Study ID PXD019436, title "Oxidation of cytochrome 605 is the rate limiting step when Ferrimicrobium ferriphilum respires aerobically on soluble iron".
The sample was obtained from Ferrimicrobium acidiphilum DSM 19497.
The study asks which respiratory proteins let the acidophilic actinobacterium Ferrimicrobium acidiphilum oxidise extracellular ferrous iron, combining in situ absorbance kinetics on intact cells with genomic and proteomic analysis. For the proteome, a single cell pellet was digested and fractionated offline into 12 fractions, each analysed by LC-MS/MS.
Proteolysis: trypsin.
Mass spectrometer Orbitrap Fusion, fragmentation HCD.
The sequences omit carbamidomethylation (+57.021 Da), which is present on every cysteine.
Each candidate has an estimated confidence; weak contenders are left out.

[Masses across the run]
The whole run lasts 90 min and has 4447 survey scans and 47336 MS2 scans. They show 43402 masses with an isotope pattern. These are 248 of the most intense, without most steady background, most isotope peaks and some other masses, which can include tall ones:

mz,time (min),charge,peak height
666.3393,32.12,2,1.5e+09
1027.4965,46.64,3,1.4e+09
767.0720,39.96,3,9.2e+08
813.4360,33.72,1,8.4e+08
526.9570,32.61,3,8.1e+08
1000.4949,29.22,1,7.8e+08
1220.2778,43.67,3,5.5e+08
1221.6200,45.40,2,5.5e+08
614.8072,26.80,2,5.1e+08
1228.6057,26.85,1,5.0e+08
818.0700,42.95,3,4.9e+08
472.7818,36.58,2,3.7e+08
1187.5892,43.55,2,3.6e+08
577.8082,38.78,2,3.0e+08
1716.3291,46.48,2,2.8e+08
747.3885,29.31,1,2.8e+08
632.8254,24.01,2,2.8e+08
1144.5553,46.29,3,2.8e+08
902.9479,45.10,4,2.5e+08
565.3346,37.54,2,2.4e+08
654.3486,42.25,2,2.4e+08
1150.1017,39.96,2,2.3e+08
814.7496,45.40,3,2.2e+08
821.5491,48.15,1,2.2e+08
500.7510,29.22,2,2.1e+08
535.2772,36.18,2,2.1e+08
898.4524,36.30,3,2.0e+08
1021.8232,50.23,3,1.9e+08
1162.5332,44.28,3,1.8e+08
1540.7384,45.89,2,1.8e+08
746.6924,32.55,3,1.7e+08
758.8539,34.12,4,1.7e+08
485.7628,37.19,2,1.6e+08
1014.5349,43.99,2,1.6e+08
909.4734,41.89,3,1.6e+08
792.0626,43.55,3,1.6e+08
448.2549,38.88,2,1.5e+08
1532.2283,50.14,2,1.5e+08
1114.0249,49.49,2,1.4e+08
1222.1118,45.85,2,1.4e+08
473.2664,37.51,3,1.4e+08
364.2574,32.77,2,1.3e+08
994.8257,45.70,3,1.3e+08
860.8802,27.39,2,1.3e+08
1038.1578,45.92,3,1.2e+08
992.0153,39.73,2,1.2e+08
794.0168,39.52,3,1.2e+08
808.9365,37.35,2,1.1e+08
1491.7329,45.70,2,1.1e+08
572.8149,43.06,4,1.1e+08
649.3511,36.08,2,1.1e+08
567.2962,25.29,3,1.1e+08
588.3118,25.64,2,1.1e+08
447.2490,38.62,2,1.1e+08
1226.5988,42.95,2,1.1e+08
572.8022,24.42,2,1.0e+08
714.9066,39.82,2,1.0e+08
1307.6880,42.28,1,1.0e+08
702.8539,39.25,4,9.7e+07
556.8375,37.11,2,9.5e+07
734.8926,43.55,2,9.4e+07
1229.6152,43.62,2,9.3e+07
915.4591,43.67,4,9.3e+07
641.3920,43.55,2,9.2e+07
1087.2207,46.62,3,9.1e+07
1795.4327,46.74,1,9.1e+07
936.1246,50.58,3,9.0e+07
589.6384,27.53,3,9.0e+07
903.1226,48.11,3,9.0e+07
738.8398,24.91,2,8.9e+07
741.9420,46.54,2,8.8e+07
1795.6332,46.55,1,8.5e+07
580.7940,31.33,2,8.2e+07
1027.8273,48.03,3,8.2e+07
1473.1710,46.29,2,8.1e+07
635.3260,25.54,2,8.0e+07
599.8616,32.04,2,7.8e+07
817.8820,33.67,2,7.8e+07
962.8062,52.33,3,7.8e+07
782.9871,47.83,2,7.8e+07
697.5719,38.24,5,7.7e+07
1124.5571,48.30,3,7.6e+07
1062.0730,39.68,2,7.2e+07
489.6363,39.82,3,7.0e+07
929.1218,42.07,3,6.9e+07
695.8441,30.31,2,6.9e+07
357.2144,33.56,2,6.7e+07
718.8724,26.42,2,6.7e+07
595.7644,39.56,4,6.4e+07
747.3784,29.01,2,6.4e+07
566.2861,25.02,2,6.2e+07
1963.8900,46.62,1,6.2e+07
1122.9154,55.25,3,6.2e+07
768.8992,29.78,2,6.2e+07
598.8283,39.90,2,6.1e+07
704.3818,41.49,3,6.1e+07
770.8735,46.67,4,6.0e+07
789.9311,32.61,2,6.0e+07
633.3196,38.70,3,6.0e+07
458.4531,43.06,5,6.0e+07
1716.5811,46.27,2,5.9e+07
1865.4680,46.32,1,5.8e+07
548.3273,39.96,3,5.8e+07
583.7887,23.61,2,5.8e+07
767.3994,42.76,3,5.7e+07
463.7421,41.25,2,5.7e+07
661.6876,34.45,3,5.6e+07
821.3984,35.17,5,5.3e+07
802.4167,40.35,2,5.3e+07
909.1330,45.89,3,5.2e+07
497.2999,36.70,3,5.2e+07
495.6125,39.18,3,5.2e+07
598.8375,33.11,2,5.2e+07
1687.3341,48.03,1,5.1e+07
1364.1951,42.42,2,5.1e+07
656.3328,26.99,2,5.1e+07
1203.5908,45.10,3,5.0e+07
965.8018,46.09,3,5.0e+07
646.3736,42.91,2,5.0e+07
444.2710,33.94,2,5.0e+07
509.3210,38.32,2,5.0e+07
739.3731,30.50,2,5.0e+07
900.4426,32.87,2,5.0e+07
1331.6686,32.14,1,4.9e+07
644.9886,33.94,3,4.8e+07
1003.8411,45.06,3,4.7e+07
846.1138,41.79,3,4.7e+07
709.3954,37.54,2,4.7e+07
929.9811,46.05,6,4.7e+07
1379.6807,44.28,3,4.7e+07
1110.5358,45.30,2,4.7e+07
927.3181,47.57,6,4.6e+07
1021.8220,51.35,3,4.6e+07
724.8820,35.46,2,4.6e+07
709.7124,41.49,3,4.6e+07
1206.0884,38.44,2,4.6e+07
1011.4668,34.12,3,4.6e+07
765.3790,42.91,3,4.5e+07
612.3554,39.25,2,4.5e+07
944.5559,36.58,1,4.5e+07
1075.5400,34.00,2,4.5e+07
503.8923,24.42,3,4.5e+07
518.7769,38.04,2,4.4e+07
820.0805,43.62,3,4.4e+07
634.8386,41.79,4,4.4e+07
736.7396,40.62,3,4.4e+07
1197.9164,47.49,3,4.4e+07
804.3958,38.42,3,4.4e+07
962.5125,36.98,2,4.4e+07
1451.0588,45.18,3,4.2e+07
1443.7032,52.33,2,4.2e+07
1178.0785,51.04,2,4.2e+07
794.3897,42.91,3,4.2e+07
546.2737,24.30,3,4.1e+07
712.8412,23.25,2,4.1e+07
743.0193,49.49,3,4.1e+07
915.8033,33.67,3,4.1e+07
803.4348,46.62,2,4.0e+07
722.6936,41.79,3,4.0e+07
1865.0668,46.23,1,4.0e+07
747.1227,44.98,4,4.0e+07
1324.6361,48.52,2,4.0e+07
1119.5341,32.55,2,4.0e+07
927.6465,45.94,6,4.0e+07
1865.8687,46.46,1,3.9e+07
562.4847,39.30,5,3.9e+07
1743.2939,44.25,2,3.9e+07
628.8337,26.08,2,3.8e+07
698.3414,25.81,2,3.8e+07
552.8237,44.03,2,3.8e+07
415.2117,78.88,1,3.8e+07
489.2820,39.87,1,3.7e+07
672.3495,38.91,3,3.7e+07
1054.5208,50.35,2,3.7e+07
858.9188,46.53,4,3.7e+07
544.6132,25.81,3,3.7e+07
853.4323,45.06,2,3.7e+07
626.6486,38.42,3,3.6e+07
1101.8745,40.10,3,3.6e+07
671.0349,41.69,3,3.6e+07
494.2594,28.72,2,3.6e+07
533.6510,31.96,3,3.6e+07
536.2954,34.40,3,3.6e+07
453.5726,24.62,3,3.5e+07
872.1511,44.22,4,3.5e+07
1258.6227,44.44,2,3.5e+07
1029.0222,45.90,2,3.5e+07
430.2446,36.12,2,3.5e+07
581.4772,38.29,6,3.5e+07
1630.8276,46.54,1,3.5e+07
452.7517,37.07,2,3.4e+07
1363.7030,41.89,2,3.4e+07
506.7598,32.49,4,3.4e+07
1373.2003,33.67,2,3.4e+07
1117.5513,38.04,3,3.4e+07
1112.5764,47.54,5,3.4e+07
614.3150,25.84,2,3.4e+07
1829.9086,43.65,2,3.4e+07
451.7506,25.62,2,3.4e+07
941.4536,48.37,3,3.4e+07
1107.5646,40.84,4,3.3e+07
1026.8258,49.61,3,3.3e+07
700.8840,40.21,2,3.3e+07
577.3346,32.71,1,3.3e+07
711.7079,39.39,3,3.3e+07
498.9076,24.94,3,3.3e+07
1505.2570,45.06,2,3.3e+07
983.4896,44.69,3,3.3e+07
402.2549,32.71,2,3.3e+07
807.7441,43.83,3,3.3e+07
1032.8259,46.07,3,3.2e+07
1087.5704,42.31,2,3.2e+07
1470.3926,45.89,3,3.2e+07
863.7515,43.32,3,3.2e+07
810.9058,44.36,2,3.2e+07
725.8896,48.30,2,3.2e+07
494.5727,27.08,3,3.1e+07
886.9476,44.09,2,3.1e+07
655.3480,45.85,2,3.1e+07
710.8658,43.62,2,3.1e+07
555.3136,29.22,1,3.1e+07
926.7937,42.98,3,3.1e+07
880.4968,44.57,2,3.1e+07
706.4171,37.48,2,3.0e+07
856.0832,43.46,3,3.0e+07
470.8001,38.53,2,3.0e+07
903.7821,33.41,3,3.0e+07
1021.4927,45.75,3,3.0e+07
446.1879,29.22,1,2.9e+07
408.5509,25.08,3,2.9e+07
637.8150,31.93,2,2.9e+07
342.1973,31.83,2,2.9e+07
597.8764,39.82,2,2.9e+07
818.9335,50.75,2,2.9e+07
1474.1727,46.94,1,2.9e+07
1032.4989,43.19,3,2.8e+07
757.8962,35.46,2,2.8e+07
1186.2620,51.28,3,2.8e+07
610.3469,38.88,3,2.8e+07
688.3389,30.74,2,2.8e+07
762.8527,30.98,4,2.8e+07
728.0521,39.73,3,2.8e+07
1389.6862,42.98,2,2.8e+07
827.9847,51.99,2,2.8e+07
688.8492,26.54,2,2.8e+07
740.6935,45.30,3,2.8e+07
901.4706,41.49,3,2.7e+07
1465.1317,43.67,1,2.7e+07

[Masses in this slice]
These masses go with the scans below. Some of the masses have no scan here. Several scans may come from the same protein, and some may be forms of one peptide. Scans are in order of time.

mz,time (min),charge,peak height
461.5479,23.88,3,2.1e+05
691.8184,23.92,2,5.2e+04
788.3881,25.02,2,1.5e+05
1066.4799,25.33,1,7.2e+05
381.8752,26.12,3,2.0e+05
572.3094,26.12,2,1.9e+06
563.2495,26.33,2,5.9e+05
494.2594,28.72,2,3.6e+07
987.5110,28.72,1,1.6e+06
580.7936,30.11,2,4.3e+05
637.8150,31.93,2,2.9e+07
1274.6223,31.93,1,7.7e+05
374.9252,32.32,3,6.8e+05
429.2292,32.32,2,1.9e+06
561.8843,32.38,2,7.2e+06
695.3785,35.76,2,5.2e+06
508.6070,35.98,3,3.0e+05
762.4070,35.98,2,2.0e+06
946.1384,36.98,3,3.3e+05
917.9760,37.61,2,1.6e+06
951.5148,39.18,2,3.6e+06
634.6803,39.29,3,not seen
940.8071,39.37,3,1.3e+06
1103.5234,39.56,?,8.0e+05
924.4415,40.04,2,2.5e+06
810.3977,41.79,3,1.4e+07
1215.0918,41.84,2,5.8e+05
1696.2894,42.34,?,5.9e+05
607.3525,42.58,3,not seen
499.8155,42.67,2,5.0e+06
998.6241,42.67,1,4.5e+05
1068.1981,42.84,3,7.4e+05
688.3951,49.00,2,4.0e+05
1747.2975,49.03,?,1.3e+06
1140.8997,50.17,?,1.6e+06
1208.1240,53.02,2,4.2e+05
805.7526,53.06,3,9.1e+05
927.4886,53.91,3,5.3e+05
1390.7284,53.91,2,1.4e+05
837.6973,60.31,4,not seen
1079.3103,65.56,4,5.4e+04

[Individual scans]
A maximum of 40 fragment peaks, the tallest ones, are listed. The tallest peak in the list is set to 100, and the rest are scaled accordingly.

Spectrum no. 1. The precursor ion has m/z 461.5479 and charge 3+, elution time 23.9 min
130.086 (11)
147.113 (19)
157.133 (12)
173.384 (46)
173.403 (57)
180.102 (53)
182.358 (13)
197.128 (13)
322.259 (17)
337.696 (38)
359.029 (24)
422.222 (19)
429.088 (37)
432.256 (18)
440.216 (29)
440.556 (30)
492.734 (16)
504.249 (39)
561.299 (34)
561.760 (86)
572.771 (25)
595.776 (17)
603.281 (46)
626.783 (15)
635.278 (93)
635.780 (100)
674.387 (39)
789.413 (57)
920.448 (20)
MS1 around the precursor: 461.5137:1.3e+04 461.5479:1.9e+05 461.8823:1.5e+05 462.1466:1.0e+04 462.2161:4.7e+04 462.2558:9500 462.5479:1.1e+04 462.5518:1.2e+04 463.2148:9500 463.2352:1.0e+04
Peak identities: y1 at 147.113 | y3 at 432.256 | y4 at 561.299 | y5 at 674.387 | y5^2+ at 337.696 | y6 at 789.413 | y7 at 920.448 | y8^2+ at 504.249 | y9^2+ at 561.760 | y10^2+ at 635.278 | y1-17 at 130.086 | y10-64^2+ at 603.281 | b2-64 at 197.128 | precursor-64^3+ at 440.216 | y10^2+ M+1 at 635.780
Call: IM(ox)DSMDLEREK
Reliability: 99%
Protein: Large ribosomal subunit assembly factor BipA (typA, A0A0D8FY38)

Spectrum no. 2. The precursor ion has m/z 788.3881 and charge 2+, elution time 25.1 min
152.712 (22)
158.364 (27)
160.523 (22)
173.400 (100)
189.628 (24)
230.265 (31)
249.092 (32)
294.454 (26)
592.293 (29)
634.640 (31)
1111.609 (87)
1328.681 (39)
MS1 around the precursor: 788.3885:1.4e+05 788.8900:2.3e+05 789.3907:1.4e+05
Peak identities: y10 at 1111.609 | b2 at 249.092
Call: TM(ox)TDPAQQEQIIGK
Reliability: 60%
Protein: Carbon monoxide dehydrogenase large chain (cutL1, A0A0D8FW69), if the peptide is right

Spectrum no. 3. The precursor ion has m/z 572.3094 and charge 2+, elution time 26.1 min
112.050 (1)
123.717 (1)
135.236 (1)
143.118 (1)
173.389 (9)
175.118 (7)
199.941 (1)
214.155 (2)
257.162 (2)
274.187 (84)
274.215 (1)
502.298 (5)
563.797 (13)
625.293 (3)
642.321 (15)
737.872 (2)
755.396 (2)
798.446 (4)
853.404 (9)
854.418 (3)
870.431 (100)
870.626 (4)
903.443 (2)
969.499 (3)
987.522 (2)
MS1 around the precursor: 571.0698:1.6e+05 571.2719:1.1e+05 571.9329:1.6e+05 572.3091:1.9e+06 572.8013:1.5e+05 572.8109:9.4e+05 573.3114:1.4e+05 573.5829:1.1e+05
Peak identities: y1 at 175.118 | y2 at 274.187 | y4 at 502.298 | b5 at 642.321 | b7 at 870.431 | b8 at 969.499 | y2-17 at 257.162 | b5-17 at 625.293 | b7-17 at 853.404 | precursor-17^2+ at 563.797
Call: REQIDLDVR
Reliability: 99%
Protein: Small ribosomal subunit protein uS4 (rpsD, A0A0D8FYR5)

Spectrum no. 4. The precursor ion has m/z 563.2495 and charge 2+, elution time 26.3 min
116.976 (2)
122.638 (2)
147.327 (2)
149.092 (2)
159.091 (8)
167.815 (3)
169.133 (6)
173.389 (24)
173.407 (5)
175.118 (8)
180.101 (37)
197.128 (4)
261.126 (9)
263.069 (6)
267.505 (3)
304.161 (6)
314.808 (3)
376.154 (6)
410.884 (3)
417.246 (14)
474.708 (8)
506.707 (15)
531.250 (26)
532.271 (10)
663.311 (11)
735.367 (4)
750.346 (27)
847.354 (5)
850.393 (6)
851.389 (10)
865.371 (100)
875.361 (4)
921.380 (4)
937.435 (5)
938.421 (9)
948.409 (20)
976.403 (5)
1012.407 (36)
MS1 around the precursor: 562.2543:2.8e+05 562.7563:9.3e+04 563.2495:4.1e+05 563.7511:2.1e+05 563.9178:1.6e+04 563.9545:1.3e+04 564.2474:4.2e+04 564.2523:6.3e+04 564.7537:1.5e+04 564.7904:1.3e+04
Against scan 1, this peptide measures about 257.14 Da lighter. Shifted by that mass: that scan's y3 to 175.118 (y1 here), y4 to 304.161 (y2 here), y5 to 417.246 (y3 here), y6 to 532.271 (y4 here), y7 to 663.311 (y5 here).
Peak identities: y1 at 175.118 | y2 at 304.161 | y3 at 417.246 | y4 at 532.271 | y5 at 663.311 | y6 at 750.346 | y7 at 865.371 | y8 at 1012.407 | y8^2+ at 506.707 | b2 at 261.126 | b3 at 376.154 | y7-18 at 847.354 | y8-64 at 948.409 | y8-64^2+ at 474.708 | b2-64 at 197.128 | precursor-64^2+ at 531.250 | int M(ox)D at 263.069
Call: IM(ox)DSMDLER
Reliability: 99%
Protein: Large ribosomal subunit assembly factor BipA (typA, A0A0D8FY38)

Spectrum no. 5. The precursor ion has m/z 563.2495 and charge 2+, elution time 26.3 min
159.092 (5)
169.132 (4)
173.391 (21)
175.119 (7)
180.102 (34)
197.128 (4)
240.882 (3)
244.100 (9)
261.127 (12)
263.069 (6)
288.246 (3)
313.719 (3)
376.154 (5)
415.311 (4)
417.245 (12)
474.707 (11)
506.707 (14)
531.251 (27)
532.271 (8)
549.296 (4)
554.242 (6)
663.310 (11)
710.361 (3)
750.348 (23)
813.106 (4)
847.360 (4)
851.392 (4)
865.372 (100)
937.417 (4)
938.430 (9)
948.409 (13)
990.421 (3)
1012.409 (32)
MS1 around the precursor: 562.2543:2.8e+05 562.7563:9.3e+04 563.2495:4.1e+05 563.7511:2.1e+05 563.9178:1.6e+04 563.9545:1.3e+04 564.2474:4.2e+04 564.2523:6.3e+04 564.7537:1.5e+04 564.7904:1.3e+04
The same precursor as scan 4 and at about the same time. Recurring here: scan 4's y1, y3, y4, y5, y6, y7, y8 and y8^2+.
Peak identities: y1 at 175.119 | y3 at 417.245 | y4 at 532.271 | y5 at 663.310 | y6 at 750.348 | y7 at 865.372 | y8 at 1012.409 | y8^2+ at 506.707 | b2 at 261.127 | b3 at 376.154 | y7-18 at 847.360 | y8-64 at 948.409 | y8-64^2+ at 474.707 | b2-64 at 197.128 | precursor-64^2+ at 531.251 | precursor-18^2+ at 554.242 | int M(ox)D at 263.069
Call: IM(ox)DSMDLER
Reliability: 99%
Protein: Large ribosomal subunit assembly factor BipA (typA, A0A0D8FY38)

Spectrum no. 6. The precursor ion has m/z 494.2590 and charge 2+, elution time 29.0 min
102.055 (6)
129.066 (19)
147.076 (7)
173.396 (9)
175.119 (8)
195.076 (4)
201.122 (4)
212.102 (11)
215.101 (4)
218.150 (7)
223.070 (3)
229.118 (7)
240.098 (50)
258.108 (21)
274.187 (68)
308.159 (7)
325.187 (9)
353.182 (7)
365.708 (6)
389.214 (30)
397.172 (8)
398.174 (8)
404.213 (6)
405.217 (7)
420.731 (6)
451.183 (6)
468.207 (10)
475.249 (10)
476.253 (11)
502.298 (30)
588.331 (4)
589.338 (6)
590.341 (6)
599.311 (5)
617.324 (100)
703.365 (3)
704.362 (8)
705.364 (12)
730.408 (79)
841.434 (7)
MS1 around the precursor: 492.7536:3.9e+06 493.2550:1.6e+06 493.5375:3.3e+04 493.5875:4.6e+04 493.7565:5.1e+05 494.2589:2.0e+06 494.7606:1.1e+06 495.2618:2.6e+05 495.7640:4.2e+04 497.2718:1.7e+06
Compared with scan 3, the neutral mass is about 156.10 Da lighter. The peaks in common include scan 3's y1, y2 and y4.
Peak identities: y1 at 175.119 | y2 at 274.187 | y3 at 389.214 | y4 at 502.298 | y5 at 617.324 | y6 at 730.408 | y6^2+ at 365.708 | b2 at 258.108 | y7-17 at 841.434 | y7-18^2+ at 420.731 | b2-18 at 240.098 | b3-18 at 353.182 | b4-18 at 468.207 | a1 at 102.055 | int ID-28 at 201.122 | int DV at 215.101 | int ID at 229.118
Call: EQIDLDVR
Reliability: 99%
Protein: Small ribosomal subunit protein uS4 (rpsD, A0A0D8FYR5)

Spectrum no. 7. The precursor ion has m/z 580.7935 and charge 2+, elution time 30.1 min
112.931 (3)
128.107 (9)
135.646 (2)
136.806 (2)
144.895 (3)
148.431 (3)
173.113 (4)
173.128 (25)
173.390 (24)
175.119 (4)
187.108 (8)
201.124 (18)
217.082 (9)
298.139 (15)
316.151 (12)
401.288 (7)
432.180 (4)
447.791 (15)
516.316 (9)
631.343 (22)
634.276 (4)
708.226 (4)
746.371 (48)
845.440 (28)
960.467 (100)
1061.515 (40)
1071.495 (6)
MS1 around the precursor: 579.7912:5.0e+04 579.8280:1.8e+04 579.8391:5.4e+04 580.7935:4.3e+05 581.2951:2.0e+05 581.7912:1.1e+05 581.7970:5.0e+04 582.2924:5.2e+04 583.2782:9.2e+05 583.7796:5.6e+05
Peak identities: y1 at 175.119 | y3 at 401.288 | y4 at 516.316 | y5 at 631.343 | y6 at 746.371 | y7 at 845.440 | y8 at 960.467 | y9 at 1061.515 | b2 at 201.124 | b3 at 316.151 | b3-18 at 298.139 | a2 at 173.128 | int TD at 217.082
Call: VTDVDDDILR
Reliability: 99%
Protein: L-cysteine:1D-myo-inositol 2-amino-2-deoxy-alpha-D-glucopyranoside ligase (mshC, A0A0D8FY50)

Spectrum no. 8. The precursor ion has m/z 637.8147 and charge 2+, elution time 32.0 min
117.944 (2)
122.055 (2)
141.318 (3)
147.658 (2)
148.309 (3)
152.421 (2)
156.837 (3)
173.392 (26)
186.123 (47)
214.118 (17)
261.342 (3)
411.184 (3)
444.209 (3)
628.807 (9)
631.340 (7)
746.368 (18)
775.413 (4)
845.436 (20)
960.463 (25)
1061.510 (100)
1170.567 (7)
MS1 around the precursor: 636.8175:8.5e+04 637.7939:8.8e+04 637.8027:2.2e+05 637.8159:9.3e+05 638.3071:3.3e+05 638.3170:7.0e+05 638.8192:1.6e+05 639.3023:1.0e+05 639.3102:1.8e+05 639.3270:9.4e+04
Compared with scan 7, this peptide measures about 114.04 Da heavier. The peaks in common include scan 7's y5, y6, y7, y8 and y9.
Peak identities: y5 at 631.340 | y6 at 746.368 | y7 at 845.436 | y8 at 960.463 | y9 at 1061.510 | b2 at 214.118 | a2 at 186.123 | precursor-18^2+ at 628.807
Call: NVTDVDDDILR
Reliability: 99%
Protein: L-cysteine:1D-myo-inositol 2-amino-2-deoxy-alpha-D-glucopyranoside ligase (mshC, A0A0D8FY50)

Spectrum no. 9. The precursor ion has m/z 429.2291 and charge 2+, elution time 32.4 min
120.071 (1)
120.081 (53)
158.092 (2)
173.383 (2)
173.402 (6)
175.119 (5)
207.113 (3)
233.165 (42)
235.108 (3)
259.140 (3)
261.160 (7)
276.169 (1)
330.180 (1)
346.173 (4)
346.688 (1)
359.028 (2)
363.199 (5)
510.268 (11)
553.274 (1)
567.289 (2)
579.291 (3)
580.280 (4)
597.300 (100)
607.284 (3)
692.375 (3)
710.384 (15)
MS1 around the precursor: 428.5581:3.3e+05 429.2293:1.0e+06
Peak identities: y1 at 175.119 | y2 at 276.169 | y3 at 363.199 | y4 at 510.268 | y5 at 597.300 | y6 at 710.384 | b2 at 261.160 | y1-17 at 158.092 | y2-17 at 259.140 | y3-17 at 346.173 | y5-18 at 579.291 | y6-18 at 692.375 | y6-18^2+ at 346.688 | b3-18 at 330.180 | a2 at 233.165 | int SF-28 at 207.113 | int SF at 235.108 | immonium F at 120.081
Call: FLSFSTR
Reliability: 99%
Protein: 2',5' RNA ligase family (FEAC_06740, A0A0D8FWA0)

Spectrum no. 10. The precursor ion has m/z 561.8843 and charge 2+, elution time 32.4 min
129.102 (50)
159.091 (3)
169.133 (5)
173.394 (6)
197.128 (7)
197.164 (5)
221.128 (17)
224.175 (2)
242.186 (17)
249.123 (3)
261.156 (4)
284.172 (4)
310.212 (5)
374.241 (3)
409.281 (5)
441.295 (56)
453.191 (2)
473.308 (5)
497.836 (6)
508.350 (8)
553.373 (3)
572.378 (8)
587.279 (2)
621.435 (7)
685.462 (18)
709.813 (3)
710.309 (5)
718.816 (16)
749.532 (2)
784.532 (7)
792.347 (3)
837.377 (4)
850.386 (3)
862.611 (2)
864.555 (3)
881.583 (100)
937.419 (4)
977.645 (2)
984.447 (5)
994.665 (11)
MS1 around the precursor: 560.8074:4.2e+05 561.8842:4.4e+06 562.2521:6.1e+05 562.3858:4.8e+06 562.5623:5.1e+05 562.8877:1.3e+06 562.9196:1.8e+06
Peak identities: y2 at 261.156 | y3 at 374.241 | y4 at 473.308 | y5 at 572.378 | y6 at 685.462 | y7 at 784.532 | y8 at 881.583 | y8^2+ at 441.295 | y9 at 994.665 | y9^2+ at 497.836 | b2 at 242.186 | b7 at 749.532 | b8 at 862.611 | y1-18 at 129.102 | y8-17 at 864.555 | y9-17 at 977.645 | b2-18 at 224.175 | precursor-17^2+ at 553.373 | int PV-28 at 169.133 | int PV at 197.128 | int LPV at 310.212 | int PVIV at 409.281 | int PVIVV at 508.350 | int PVIVVI at 621.435
Call: KLPVIVVINK
Reliability: 99%
Protein: Large ribosomal subunit assembly factor BipA (typA, A0A0D8FY38)

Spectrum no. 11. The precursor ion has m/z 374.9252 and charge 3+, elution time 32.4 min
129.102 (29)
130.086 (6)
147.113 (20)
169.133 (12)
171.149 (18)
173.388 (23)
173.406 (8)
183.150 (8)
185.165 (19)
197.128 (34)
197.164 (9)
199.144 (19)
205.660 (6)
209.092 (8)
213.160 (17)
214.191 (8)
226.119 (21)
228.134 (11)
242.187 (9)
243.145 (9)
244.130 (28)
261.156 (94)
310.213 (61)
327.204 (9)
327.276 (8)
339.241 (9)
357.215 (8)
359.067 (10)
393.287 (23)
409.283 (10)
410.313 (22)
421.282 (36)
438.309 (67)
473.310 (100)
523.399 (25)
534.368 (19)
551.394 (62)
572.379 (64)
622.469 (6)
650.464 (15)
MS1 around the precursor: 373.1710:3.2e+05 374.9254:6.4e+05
The same neutral mass as scan 10, at another charge and at about the same time. The peaks in common include scan 10's b2, y2, y4 and y5.
Peak identities: y1 at 147.113 | y2 at 261.156 | y4 at 473.310 | y5 at 572.379 | b2 at 242.187 | b3 at 339.241 | b4 at 438.309 | b5 at 551.394 | b6 at 650.464 | y1-18 at 129.102 | y1-17 at 130.086 | y2-18 at 243.145 | y2-17 at 244.130 | y3-17 at 357.215 | b4-17 at 421.282 | b5-17 at 534.368 | a2 at 214.191 | a4 at 410.313 | a5 at 523.399 | a6 at 622.469 | int PV-28 at 169.133 | int VV-28 at 171.149 | int VI-28 at 185.165 | int PV at 197.128 | int VV at 199.144 | int VI at 213.160 | int IN at 228.134 | int LPV at 310.213 | int VIN at 327.204 | int PVIV at 409.283
Call: KLPVIVVINK
Reliability: 99%
Protein: Large ribosomal subunit assembly factor BipA (typA, A0A0D8FY38)

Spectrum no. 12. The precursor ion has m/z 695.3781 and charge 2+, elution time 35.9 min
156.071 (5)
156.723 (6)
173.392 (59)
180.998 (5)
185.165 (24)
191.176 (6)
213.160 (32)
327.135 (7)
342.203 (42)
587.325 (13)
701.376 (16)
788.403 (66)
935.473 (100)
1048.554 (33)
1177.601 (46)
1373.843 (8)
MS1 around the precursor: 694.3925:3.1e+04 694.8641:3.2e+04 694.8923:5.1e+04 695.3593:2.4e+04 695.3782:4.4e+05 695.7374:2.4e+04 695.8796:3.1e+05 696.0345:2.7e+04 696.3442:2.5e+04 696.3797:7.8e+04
Peak identities: y6 at 587.325 | y7 at 701.376 | y8 at 788.403 | y9 at 935.473 | y10 at 1048.554 | y11 at 1177.601 | b2 at 213.160 | b3 at 342.203 | a2 at 185.165
Call: VLEIFSNGVNAAR
Reliability: 99%
Protein: Acyl-homoserine lactone acylase QuiP (quiP, A0A0D8FX35)

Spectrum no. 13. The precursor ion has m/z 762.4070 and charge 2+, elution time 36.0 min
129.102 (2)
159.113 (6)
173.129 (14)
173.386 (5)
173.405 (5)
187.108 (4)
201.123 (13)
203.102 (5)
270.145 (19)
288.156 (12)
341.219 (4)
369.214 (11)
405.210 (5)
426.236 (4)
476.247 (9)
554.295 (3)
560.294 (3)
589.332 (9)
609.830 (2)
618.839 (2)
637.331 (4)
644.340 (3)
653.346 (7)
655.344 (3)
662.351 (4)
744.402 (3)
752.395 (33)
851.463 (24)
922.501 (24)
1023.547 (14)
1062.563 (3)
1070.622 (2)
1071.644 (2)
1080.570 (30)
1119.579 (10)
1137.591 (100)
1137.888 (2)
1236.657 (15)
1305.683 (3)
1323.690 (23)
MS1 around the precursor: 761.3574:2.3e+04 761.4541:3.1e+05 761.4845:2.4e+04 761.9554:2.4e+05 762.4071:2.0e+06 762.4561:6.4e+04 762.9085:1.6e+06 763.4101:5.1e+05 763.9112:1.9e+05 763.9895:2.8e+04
Peak identities: y3 at 405.210 | y4 at 476.247 | y5 at 589.332 | y6 at 752.395 | y7 at 851.463 | y7^2+ at 426.236 | y8 at 922.501 | y9 at 1023.547 | y10 at 1080.570 | y11 at 1137.591 | y12 at 1236.657 | y12^2+ at 618.839 | y13 at 1323.690 | y13^2+ at 662.351 | b2 at 201.123 | b3 at 288.156 | y10-18 at 1062.563 | y11-18 at 1119.579 | y11-18^2+ at 560.294 | y12-18^2+ at 609.830 | y13-18 at 1305.683 | y13-18^2+ at 653.346 | b3-18 at 270.145 | b4-18 at 369.214 | b8-18 at 655.344 | a2 at 173.129 | int SV-28 at 159.113 | int SV at 187.108
Call: SLSVGGTAVYLATER
Reliability: 99%
Protein: Carbon monoxide dehydrogenase large chain (cutL1, A0A0D8FW69)

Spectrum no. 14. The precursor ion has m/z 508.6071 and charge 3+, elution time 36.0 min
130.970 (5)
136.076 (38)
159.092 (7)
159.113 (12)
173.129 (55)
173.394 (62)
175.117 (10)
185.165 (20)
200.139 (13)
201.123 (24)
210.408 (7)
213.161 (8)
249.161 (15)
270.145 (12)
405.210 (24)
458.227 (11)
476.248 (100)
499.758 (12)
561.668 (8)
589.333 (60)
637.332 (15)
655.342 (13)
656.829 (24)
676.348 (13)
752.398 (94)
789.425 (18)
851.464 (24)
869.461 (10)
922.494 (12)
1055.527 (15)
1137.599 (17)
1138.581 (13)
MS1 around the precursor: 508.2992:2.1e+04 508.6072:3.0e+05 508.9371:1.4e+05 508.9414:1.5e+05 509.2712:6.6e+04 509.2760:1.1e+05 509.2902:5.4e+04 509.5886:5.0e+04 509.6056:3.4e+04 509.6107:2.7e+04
The same neutral mass as scan 13, at another charge and at about the same time. Shared peaks include scan 13's b2, y3, y4, y5, y6, y7, y8 and y11.
Peak identities: y1 at 175.117 | y3 at 405.210 | y4 at 476.248 | y5 at 589.333 | y6 at 752.398 | y7 at 851.464 | y8 at 922.494 | y11 at 1137.599 | b2 at 201.123 | y4-18 at 458.227 | b3-18 at 270.145 | b8-18 at 655.342 | a2 at 173.129 | immonium Y at 136.076
Call: SLSVGGTAVYLATER
Reliability: 99%
Protein: Carbon monoxide dehydrogenase large chain (cutL1, A0A0D8FW69)

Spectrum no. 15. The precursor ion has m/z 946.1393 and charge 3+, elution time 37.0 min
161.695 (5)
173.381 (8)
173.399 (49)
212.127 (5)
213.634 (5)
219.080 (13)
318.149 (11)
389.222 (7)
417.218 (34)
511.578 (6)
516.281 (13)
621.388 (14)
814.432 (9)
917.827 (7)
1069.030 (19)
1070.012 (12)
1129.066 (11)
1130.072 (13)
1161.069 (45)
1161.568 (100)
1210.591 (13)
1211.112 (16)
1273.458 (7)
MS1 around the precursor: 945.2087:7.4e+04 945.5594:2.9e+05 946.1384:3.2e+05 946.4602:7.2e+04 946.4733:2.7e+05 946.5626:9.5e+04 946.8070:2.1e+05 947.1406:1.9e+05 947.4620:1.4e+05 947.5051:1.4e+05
Peak identities: y5 at 621.388 | y19^2+ at 1069.030 | y21^2+ at 1161.069 | y22^2+ at 1210.591 | b2 at 219.080 | b3 at 318.149 | b4 at 417.218 | b5 at 516.281 | y21-64^2+ at 1129.066 | a4 at 389.222 | y21^2+ M+1 at 1161.568
Call: AM(ox)VVVPSPM(ox)GGDYTVYSSTQIPHVLR
Reliability: 60%
Protein: Carbon monoxide dehydrogenase large chain (cutL1, A0A0D8FW69), if the peptide is right

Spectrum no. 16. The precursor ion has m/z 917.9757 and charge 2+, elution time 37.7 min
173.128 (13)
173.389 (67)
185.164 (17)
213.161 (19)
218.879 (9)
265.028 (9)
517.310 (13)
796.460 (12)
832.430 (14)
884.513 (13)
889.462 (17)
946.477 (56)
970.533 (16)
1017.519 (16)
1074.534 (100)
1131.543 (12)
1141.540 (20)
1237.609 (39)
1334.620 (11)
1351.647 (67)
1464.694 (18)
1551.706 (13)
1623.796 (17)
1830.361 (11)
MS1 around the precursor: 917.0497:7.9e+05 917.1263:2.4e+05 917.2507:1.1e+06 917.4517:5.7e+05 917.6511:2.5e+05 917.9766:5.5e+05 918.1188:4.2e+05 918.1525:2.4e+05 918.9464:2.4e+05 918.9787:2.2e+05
Peak identities: y5 at 517.310 | y7 at 832.430 | y9 at 946.477 | y10 at 1017.519 | y11 at 1074.534 | y12 at 1237.609 | y13 at 1351.647 | y14 at 1464.694 | b2 at 213.161 | b9 at 889.462 | y13-17 at 1334.620 | a2 at 185.164
Call: VLASLNYGAGGWEAATVR
Reliability: 99%
Protein: Carbon monoxide dehydrogenase large chain (cutL1, A0A0D8FW69)

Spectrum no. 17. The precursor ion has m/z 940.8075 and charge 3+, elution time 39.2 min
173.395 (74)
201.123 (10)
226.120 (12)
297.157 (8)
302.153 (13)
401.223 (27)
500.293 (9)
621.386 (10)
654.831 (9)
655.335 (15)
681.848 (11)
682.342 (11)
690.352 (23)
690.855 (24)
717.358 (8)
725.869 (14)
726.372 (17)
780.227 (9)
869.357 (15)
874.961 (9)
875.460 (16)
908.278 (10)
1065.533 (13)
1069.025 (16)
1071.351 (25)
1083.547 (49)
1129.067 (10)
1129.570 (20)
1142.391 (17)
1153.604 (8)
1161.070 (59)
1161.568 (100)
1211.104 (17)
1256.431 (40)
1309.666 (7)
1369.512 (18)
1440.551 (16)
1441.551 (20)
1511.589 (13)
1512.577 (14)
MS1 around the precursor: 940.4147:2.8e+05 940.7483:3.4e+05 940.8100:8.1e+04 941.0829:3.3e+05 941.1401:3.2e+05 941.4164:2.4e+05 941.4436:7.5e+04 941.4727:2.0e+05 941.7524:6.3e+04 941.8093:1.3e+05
Peak identities: y5 at 621.386 | y19^2+ at 1069.025 | y21^2+ at 1161.070 | y24^2+ at 1309.666 | b3 at 302.153 | b4 at 401.223 | b5 at 500.293 | y21-64^2+ at 1129.067 | y21-64^2+ M+1 at 1129.570 | y21^2+ M+1 at 1161.568
Call: AMVVVPSPM(ox)GGDYTVYSSTQIPHVLR
Reliability: 60%
Protein: Carbon monoxide dehydrogenase large chain (cutL1, A0A0D8FW69), if the peptide is right

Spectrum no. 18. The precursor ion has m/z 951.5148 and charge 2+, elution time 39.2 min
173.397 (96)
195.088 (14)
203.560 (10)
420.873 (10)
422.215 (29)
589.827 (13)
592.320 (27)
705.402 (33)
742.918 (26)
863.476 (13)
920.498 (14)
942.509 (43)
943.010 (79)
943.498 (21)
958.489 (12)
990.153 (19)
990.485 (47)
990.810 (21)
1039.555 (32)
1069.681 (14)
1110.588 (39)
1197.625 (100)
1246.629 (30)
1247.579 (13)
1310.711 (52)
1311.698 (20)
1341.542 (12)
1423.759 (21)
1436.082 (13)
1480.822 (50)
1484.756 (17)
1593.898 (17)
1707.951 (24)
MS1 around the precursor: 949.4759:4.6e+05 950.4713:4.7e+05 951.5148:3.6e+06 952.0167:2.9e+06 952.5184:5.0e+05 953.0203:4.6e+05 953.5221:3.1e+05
Peak identities: y9 at 1039.555 | y10 at 1110.588 | y11 at 1197.625 | y12 at 1310.711 | y14 at 1480.822 | y15 at 1593.898 | y16 at 1707.951 | b2 at 195.088 | b4 at 422.215 | b6 at 592.320 | b7 at 705.402 | b9 at 863.476 | b10 at 920.498 | b12 at 1246.629 | precursor-18^2+ at 942.509 | precursor-17^2+ at 943.010
Call: HGNIGLISAGYYPILSAR
Reliability: 99%
Protein: Acyl-homoserine lactone acylase QuiP (quiP, A0A0D8FX35)

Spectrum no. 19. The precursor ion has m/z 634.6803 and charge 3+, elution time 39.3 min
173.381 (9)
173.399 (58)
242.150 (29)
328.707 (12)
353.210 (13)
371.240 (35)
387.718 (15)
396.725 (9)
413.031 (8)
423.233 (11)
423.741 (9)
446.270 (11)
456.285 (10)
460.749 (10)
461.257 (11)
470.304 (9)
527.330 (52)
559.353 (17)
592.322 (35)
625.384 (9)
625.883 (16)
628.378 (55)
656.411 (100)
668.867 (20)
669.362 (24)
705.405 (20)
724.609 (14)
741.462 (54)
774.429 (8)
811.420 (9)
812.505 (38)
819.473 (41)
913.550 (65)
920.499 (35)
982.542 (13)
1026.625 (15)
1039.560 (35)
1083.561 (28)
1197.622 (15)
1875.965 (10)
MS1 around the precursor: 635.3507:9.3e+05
The same neutral mass as scan 18, at another charge and at about the same time. Recurring here: that scan's b6, b7, b10, y9 and y11.
Peak identities: y4 at 446.270 | y5 at 559.353 | y6 at 656.411 | y6^2+ at 328.707 | y7 at 819.473 | y8 at 982.542 | y9 at 1039.560 | y11 at 1197.622 | b6 at 592.322 | b7 at 705.405 | b7^2+ at 353.210 | b8^2+ at 396.725 | b10 at 920.499 | b10^2+ at 460.749 | b11 at 1083.561 | b8-18 at 774.429 | b8-18^2+ at 387.718 | b9-18^2+ at 423.233
Call: HGNIGLISAGYYPILSAR
Reliability: 99%
Protein: Acyl-homoserine lactone acylase QuiP (quiP, A0A0D8FX35)
Likely co-fragmented peptide: GLALTALTGVPVR/2 at m/z 634.39, with b3 at 242.150 | y3 at 371.240 | b5 at 456.285 | y5 at 527.330 | y6 at 628.378 | y7 at 741.462 | y8 at 812.505 | y9 at 913.550

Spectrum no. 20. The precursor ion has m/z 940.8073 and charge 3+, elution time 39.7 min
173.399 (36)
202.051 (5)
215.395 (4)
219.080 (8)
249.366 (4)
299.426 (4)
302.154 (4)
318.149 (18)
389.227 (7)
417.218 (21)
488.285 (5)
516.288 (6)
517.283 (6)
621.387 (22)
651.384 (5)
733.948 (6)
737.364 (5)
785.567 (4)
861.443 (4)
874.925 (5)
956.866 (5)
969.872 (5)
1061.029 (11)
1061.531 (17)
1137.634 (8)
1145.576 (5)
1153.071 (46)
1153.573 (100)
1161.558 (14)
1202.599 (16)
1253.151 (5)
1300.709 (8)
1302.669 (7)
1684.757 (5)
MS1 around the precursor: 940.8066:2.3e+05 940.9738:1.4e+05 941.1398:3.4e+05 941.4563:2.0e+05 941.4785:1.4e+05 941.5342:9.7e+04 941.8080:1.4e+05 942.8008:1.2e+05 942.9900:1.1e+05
Peak identities: y5 at 621.387 | y10 at 1137.634 | y11 at 1300.709 | y19^2+ at 1061.029 | y21^2+ at 1153.071 | y22^2+ at 1202.599 | b2 at 219.080 | b3 at 318.149 | b4 at 417.218 | b5 at 516.288 | y19^2+ M+1 at 1061.531 | y21^2+ M+1 at 1153.573
Call: AM(ox)VVVPSPMGGDYTVYSSTQIPHVLR
Reliability: 90%
Protein: Carbon monoxide dehydrogenase large chain (cutL1, A0A0D8FW69)

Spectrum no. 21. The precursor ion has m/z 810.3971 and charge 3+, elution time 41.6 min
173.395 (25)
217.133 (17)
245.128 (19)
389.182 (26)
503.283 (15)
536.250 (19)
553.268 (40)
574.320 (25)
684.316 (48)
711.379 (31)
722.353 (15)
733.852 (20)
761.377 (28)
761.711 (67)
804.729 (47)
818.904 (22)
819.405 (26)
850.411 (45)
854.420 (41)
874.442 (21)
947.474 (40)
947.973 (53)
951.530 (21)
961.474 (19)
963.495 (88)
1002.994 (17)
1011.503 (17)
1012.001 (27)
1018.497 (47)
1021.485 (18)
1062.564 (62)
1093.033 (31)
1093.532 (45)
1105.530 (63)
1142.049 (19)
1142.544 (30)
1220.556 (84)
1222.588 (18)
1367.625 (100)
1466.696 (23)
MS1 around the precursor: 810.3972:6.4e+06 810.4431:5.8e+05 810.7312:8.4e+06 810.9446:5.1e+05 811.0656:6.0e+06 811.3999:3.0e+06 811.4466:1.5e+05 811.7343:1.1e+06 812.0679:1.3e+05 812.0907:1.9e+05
Peak identities: y4 at 503.283 | y5 at 574.320 | y6 at 711.379 | y7 at 874.442 | y8 at 961.474 | y9 at 1018.497 | y10 at 1105.530 | y10^2+ at 553.268 | y11 at 1220.556 | y12 at 1367.625 | y12^2+ at 684.316 | y13 at 1466.696 | y13^2+ at 733.852 | y15^2+ at 818.904 | y16^2+ at 854.420 | y18^2+ at 947.474 | y19^2+ at 1011.503 | y20^2+ at 1093.033 | y21^3+ at 761.377 | b2 at 245.128 | b4 at 536.250 | b6 at 722.353 | b8 at 850.411 | b9 at 963.495 | b10 at 1062.564 | b21^2+ at 1142.049 | y19-17^2+ at 1002.994 | a2 at 217.133 | precursor-17^3+ at 804.729 | int PYQ at 389.182 | y21^3+ M+1 at 761.711 | y15^2+ M+1 at 819.405 | y18^2+ M+1 at 947.973 | y19^2+ M+1 at 1012.001 | y20^2+ M+1 at 1093.532 | b21^2+ M+1 at 1142.544
Call: FPYQSVAGLVFDSGSYHANLEK
Reliability: 98%
Protein: Carbon monoxide dehydrogenase large chain (cutL1, A0A0D8FW69)

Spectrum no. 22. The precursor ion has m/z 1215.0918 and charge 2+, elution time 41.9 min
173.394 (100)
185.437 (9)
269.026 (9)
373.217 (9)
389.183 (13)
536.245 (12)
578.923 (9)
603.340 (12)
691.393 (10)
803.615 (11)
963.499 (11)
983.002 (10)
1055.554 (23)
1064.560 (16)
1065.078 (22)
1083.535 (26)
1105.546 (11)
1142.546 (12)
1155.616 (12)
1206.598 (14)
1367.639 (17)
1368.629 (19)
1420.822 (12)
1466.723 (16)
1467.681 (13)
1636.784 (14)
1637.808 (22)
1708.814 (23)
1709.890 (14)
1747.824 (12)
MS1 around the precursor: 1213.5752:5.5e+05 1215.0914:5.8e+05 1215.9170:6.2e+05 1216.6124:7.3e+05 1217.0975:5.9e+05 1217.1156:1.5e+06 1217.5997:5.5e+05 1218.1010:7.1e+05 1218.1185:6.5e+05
Same neutral mass as scan 21, in a different charge state and at about the same time. The peaks in common include scan 21's b4, b9, y10, y12 and y13.
Peak identities: y10 at 1105.546 | y12 at 1367.639 | y13 at 1466.723 | y15 at 1636.784 | b4 at 536.245 | b9 at 963.499 | precursor-17^2+ at 1206.598
Call: FPYQSVAGLVFDSGSYHANLEK
Reliability: 60%
Protein: Carbon monoxide dehydrogenase large chain (cutL1, A0A0D8FW69), if the peptide is right

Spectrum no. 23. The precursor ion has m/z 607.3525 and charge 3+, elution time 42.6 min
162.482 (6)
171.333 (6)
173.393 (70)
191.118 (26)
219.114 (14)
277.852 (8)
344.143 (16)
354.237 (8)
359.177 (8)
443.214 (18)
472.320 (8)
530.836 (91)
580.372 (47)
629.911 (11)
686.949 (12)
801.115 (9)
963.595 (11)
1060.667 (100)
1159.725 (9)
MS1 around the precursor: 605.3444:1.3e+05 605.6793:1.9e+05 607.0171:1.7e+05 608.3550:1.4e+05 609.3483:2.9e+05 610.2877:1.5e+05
Peak identities: y4 at 472.320 | y9 at 963.595 | y10 at 1060.667 | y10^2+ at 530.836 | y11 at 1159.725 | y11^2+ at 580.372 | y12^2+ at 629.911 | b2 at 219.114 | a2 at 191.118 | int DDLV at 443.214
Call: FADDLVVPGALHLVVVR
Reliability: 90%
Protein: Carbon monoxide dehydrogenase large chain (cutL1, A0A0D8FW69)

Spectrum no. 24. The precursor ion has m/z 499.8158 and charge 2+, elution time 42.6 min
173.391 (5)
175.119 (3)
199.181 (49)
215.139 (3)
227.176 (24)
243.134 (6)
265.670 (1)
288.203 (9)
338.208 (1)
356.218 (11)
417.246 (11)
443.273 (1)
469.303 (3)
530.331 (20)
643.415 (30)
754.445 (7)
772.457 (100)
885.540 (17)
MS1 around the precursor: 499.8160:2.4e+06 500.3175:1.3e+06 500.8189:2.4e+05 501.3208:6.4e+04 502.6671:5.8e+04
Peak identities: y1 at 175.119 | y2 at 288.203 | y3 at 417.246 | y4 at 530.331 | y4^2+ at 265.670 | y5 at 643.415 | y6 at 772.457 | y7 at 885.540 | y7^2+ at 443.273 | b2 at 227.176 | b3 at 356.218 | b4 at 469.303 | y6-18 at 754.445 | b3-18 at 338.208 | a2 at 199.181 | int LQ(deam)-28 at 215.139 | int LQ(deam) at 243.134
Call: LLQ(deam)LLELR
Reliability: 99%
Protein: Small ribosomal subunit protein uS4 (rpsD, A0A0D8FYR5)

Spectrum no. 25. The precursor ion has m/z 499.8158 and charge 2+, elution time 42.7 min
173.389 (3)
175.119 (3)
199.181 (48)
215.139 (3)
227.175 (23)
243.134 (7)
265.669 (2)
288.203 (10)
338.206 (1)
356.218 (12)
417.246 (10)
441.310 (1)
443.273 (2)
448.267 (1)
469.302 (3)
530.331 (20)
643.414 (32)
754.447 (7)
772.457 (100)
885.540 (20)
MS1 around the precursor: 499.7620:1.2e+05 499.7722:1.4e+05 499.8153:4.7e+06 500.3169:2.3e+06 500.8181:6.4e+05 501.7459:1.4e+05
The same precursor as scan 24 and at about the same time. Recurring here: scan 24's y2, y3, y4, y4^2+, y5, y6, y7 and y7^2+.
Peak identities: y1 at 175.119 | y2 at 288.203 | y3 at 417.246 | y4 at 530.331 | y4^2+ at 265.669 | y5 at 643.414 | y6 at 772.457 | y7 at 885.540 | y7^2+ at 443.273 | b2 at 227.175 | b3 at 356.218 | b4 at 469.302 | y6-18 at 754.447 | b3-18 at 338.206 | a2 at 199.181 | a4 at 441.310 | int LQ(deam)-28 at 215.139 | int LQ(deam) at 243.134
Call: LLQ(deam)LLELR
Reliability: 99%
Protein: Small ribosomal subunit protein uS4 (rpsD, A0A0D8FYR5)

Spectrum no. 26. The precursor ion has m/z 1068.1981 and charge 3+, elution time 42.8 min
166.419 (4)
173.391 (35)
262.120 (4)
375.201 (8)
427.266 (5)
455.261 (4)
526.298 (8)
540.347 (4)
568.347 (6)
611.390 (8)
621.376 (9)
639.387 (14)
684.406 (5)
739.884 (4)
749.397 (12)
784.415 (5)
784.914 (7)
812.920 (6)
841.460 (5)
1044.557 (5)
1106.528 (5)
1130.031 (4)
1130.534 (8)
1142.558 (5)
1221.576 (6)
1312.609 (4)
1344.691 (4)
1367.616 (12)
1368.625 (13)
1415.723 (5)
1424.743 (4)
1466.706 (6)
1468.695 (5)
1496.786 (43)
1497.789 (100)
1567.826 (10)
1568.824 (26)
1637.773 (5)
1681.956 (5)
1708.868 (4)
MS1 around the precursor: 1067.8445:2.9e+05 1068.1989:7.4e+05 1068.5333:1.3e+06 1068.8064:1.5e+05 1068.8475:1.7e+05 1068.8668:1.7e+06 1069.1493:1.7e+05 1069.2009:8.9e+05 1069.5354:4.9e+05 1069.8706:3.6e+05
Peak identities: y12 at 1367.616 | y13 at 1466.706 | b2 at 262.120 | b3 at 375.201 | b13-17^2+ at 739.884 | y12 M+1 at 1368.625
Call: NFIAAEKFPYQSVAGLVFDSGSYHANLEK
Reliability: 60%
Protein: Carbon monoxide dehydrogenase large chain (cutL1, A0A0D8FW69), if the peptide is right

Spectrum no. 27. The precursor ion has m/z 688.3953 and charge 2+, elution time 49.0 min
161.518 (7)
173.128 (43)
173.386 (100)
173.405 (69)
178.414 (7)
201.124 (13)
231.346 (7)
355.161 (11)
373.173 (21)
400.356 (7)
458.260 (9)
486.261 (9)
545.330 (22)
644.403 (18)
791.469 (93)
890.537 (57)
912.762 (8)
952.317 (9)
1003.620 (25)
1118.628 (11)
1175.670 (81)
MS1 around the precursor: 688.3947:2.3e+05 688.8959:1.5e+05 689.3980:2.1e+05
Peak identities: y5 at 545.330 | y6 at 644.403 | y7 at 791.469 | y8 at 890.537 | y9 at 1003.620 | y11 at 1175.670 | b2 at 201.124 | b4 at 373.173 | b5 at 486.261 | b4-18 at 355.161 | a2 at 173.128 | a5 at 458.260
Call: SLGN(deam)LVFVGDLLK
Reliability: 95%
Protein: L-cysteine:1D-myo-inositol 2-amino-2-deoxy-alpha-D-glucopyranoside ligase (mshC, A0A0D8FY50)

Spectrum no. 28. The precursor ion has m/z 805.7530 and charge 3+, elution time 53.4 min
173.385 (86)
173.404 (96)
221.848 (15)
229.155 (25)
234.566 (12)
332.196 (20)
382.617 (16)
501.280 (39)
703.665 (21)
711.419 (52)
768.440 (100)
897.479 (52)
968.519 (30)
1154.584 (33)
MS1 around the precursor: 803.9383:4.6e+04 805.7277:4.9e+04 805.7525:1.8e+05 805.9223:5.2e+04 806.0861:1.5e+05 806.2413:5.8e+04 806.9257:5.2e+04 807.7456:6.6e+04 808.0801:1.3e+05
Peak identities: y4 at 501.280 | y6 at 711.419 | y7 at 768.440 | y8 at 897.479 | y9 at 968.519 | y11 at 1154.584 | b3 at 332.196
Call: ALFMVDGALMLVDAAEGPLPQTR
Reliability: 90%
Protein: Large ribosomal subunit assembly factor BipA (typA, A0A0D8FY38)

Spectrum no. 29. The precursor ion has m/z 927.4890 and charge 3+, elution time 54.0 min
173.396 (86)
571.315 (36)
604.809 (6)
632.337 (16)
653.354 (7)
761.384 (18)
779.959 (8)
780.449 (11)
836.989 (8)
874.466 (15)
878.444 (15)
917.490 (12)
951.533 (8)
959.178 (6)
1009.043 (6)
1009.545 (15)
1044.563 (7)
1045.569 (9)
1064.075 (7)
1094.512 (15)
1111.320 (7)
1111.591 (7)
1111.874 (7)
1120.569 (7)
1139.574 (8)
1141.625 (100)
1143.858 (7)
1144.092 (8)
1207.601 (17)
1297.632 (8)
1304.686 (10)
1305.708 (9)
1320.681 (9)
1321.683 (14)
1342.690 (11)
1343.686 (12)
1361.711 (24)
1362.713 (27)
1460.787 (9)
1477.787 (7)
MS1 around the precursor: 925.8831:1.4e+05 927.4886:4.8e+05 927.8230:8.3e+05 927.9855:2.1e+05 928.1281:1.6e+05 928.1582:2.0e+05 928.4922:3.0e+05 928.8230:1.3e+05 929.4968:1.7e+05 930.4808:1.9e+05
Peak identities: y6 at 632.337 | y7 at 761.384 | y8 at 874.466 | y10 at 1044.563 | y11 at 1141.625 | y11^2+ at 571.315 | y12 at 1304.686 | y13 at 1361.711 | y14 at 1460.787 | b10 at 1094.512 | b11 at 1207.601 | b12 at 1320.681 | y13-18 at 1343.686 | y10 M+1 at 1045.569 | b12 M+1 at 1321.683 | y13 M+1 at 1362.713
Call: FDFGVTGEQLLLVGYPGILEGSELAR
Reliability: 90%
Protein: phosphoribosylaminoimidazolesuccinocarboxamide synthase (purC1, A0A0D8FWD6)

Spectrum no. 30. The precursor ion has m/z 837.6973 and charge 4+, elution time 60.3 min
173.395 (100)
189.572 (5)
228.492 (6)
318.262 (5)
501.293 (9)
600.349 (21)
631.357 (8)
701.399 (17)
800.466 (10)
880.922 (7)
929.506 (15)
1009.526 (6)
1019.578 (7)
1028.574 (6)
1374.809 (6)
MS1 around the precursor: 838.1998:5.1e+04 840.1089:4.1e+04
Peak identities: y5 at 600.349 | y6 at 701.399 | y7 at 800.466 | y8 at 929.506 | y9 at 1028.574
Call: LVPPIPLTLESALELITDDECVEVTPTQVR
Reliability: 60%
Protein: Large ribosomal subunit assembly factor BipA (typA, A0A0D8FY38), if the peptide is right

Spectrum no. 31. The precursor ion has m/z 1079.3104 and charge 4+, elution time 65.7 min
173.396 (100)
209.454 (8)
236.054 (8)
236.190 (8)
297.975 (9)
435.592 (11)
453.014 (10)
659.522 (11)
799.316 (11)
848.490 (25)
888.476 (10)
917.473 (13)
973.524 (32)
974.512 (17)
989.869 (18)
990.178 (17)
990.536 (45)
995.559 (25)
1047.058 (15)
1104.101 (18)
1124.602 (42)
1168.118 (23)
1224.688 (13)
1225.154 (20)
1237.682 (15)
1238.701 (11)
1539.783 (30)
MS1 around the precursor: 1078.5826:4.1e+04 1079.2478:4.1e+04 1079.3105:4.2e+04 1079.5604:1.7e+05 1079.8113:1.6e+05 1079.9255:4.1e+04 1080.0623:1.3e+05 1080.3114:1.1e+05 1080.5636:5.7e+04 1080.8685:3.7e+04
Peak identities: y8 at 848.490 | y9 at 995.559 | y10 at 1124.602 | y11 at 1237.682 | b16^2+ at 888.476 | b18^2+ at 973.524 | b19^2+ at 1047.058 | b21^2+ at 1168.118
Call: VDRPDARPGEVLDEILGLFIELGADEEQIEFPVIYASAK
Reliability: 60%
Protein: Large ribosomal subunit assembly factor BipA (typA, A0A0D8FY38), if the peptide is right

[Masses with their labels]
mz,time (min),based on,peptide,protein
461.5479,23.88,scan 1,IM(ox)DSMDLEREK,typA
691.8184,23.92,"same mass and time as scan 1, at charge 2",IM(ox)DSMDLEREK,typA
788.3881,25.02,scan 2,TM(ox)TDPAQQEQIIGK (uncertain),"cutL1, if the peptide is right"
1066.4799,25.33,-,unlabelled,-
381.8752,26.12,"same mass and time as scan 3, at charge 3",REQIDLDVR,rpsD
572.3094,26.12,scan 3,REQIDLDVR,rpsD
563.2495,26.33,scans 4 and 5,IM(ox)DSMDLER,typA
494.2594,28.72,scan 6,EQIDLDVR,rpsD
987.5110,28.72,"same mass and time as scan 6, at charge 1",EQIDLDVR,rpsD
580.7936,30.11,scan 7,VTDVDDDILR,mshC
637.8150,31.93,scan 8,NVTDVDDDILR,mshC
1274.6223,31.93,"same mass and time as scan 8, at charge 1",NVTDVDDDILR,mshC
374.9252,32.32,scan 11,KLPVIVVINK,typA
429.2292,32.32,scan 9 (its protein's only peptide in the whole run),FLSFSTR,"2',5' RNA ligase family (A0A0D8FWA0) (rests on one peptide)"
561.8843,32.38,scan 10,KLPVIVVINK,typA
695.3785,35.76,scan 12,VLEIFSNGVNAAR,quiP
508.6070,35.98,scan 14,SLSVGGTAVYLATER,cutL1
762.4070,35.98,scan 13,SLSVGGTAVYLATER,cutL1
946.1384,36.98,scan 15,AM(ox)VVVPSPM(ox)GGDYTVYSSTQIPHVLR (uncertain),"cutL1, if the peptide is right"
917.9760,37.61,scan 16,VLASLNYGAGGWEAATVR,cutL1
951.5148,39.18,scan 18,HGNIGLISAGYYPILSAR,quiP
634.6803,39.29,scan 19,HGNIGLISAGYYPILSAR,quiP
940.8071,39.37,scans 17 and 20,AM(ox)VVVPSPMGGDYTVYSSTQIPHVLR,cutL1
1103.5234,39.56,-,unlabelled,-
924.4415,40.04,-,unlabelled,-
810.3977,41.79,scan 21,FPYQSVAGLVFDSGSYHANLEK,cutL1
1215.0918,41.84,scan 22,FPYQSVAGLVFDSGSYHANLEK (uncertain),"cutL1, if the peptide is right"
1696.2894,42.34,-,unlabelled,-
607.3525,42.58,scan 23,FADDLVVPGALHLVVVR,cutL1
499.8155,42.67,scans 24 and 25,LLQ(deam)LLELR,rpsD
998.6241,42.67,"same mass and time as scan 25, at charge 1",LLQ(deam)LLELR,rpsD
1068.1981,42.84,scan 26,NFIAAEKFPYQSVAGLVFDSGSYHANLEK (uncertain),"cutL1, if the peptide is right"
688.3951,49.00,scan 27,SLGN(deam)LVFVGDLLK,mshC
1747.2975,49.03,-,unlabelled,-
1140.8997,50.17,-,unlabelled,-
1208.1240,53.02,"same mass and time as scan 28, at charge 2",ALFMVDGALMLVDAAEGPLPQTR,typA
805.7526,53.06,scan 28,ALFMVDGALMLVDAAEGPLPQTR,typA
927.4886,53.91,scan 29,FDFGVTGEQLLLVGYPGILEGSELAR,purC1
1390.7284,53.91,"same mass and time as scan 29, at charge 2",FDFGVTGEQLLLVGYPGILEGSELAR,purC1
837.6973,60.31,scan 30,LVPPIPLTLESALELITDDECVEVTPTQVR (uncertain),"typA, if the peptide is right"
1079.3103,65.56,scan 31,VDRPDARPGEVLDEILGLFIELGADEEQIEFPVIYASAK (uncertain),"typA, if the peptide is right"

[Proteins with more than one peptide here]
- Scans 1, 4, 5, 10, 11 and 28: 4 peptides of Large ribosomal subunit assembly factor BipA (typA, A0A0D8FY38). These scans cover residues 42-52, 88-110 and 120-129 of its 606 residues. Scans 30 and 31 may belong here too.
- Scans 3, 6, 24 and 25: 3 peptides of Small ribosomal subunit protein uS4 (rpsD, A0A0D8FYR5). These scans cover residues 93-100 and 190-198 of its 208 residues.
- Scans 7, 8 and 27: 3 peptides of L-cysteine:1D-myo-inositol 2-amino-2-deoxy-alpha-D-glucopyranoside ligase (mshC, A0A0D8FY50). These scans cover residues 63-73 and 270-282 of its 373 residues.
- Scans 12, 18 and 19: 2 peptides of Acyl-homoserine lactone acylase QuiP (quiP, A0A0D8FX35). These scans cover residues 152-164 and 468-485 of its 821 residues.
- Scans 13, 14, 16, 20, 21 and 23: 5 peptides of Carbon monoxide dehydrogenase large chain (cutL1, A0A0D8FW69). These scans cover residues 32-48, 208-233, 412-433, 477-494 and 554-568 of its 792 residues. Scans 2, 15, 17, 22 and 26 may belong here too.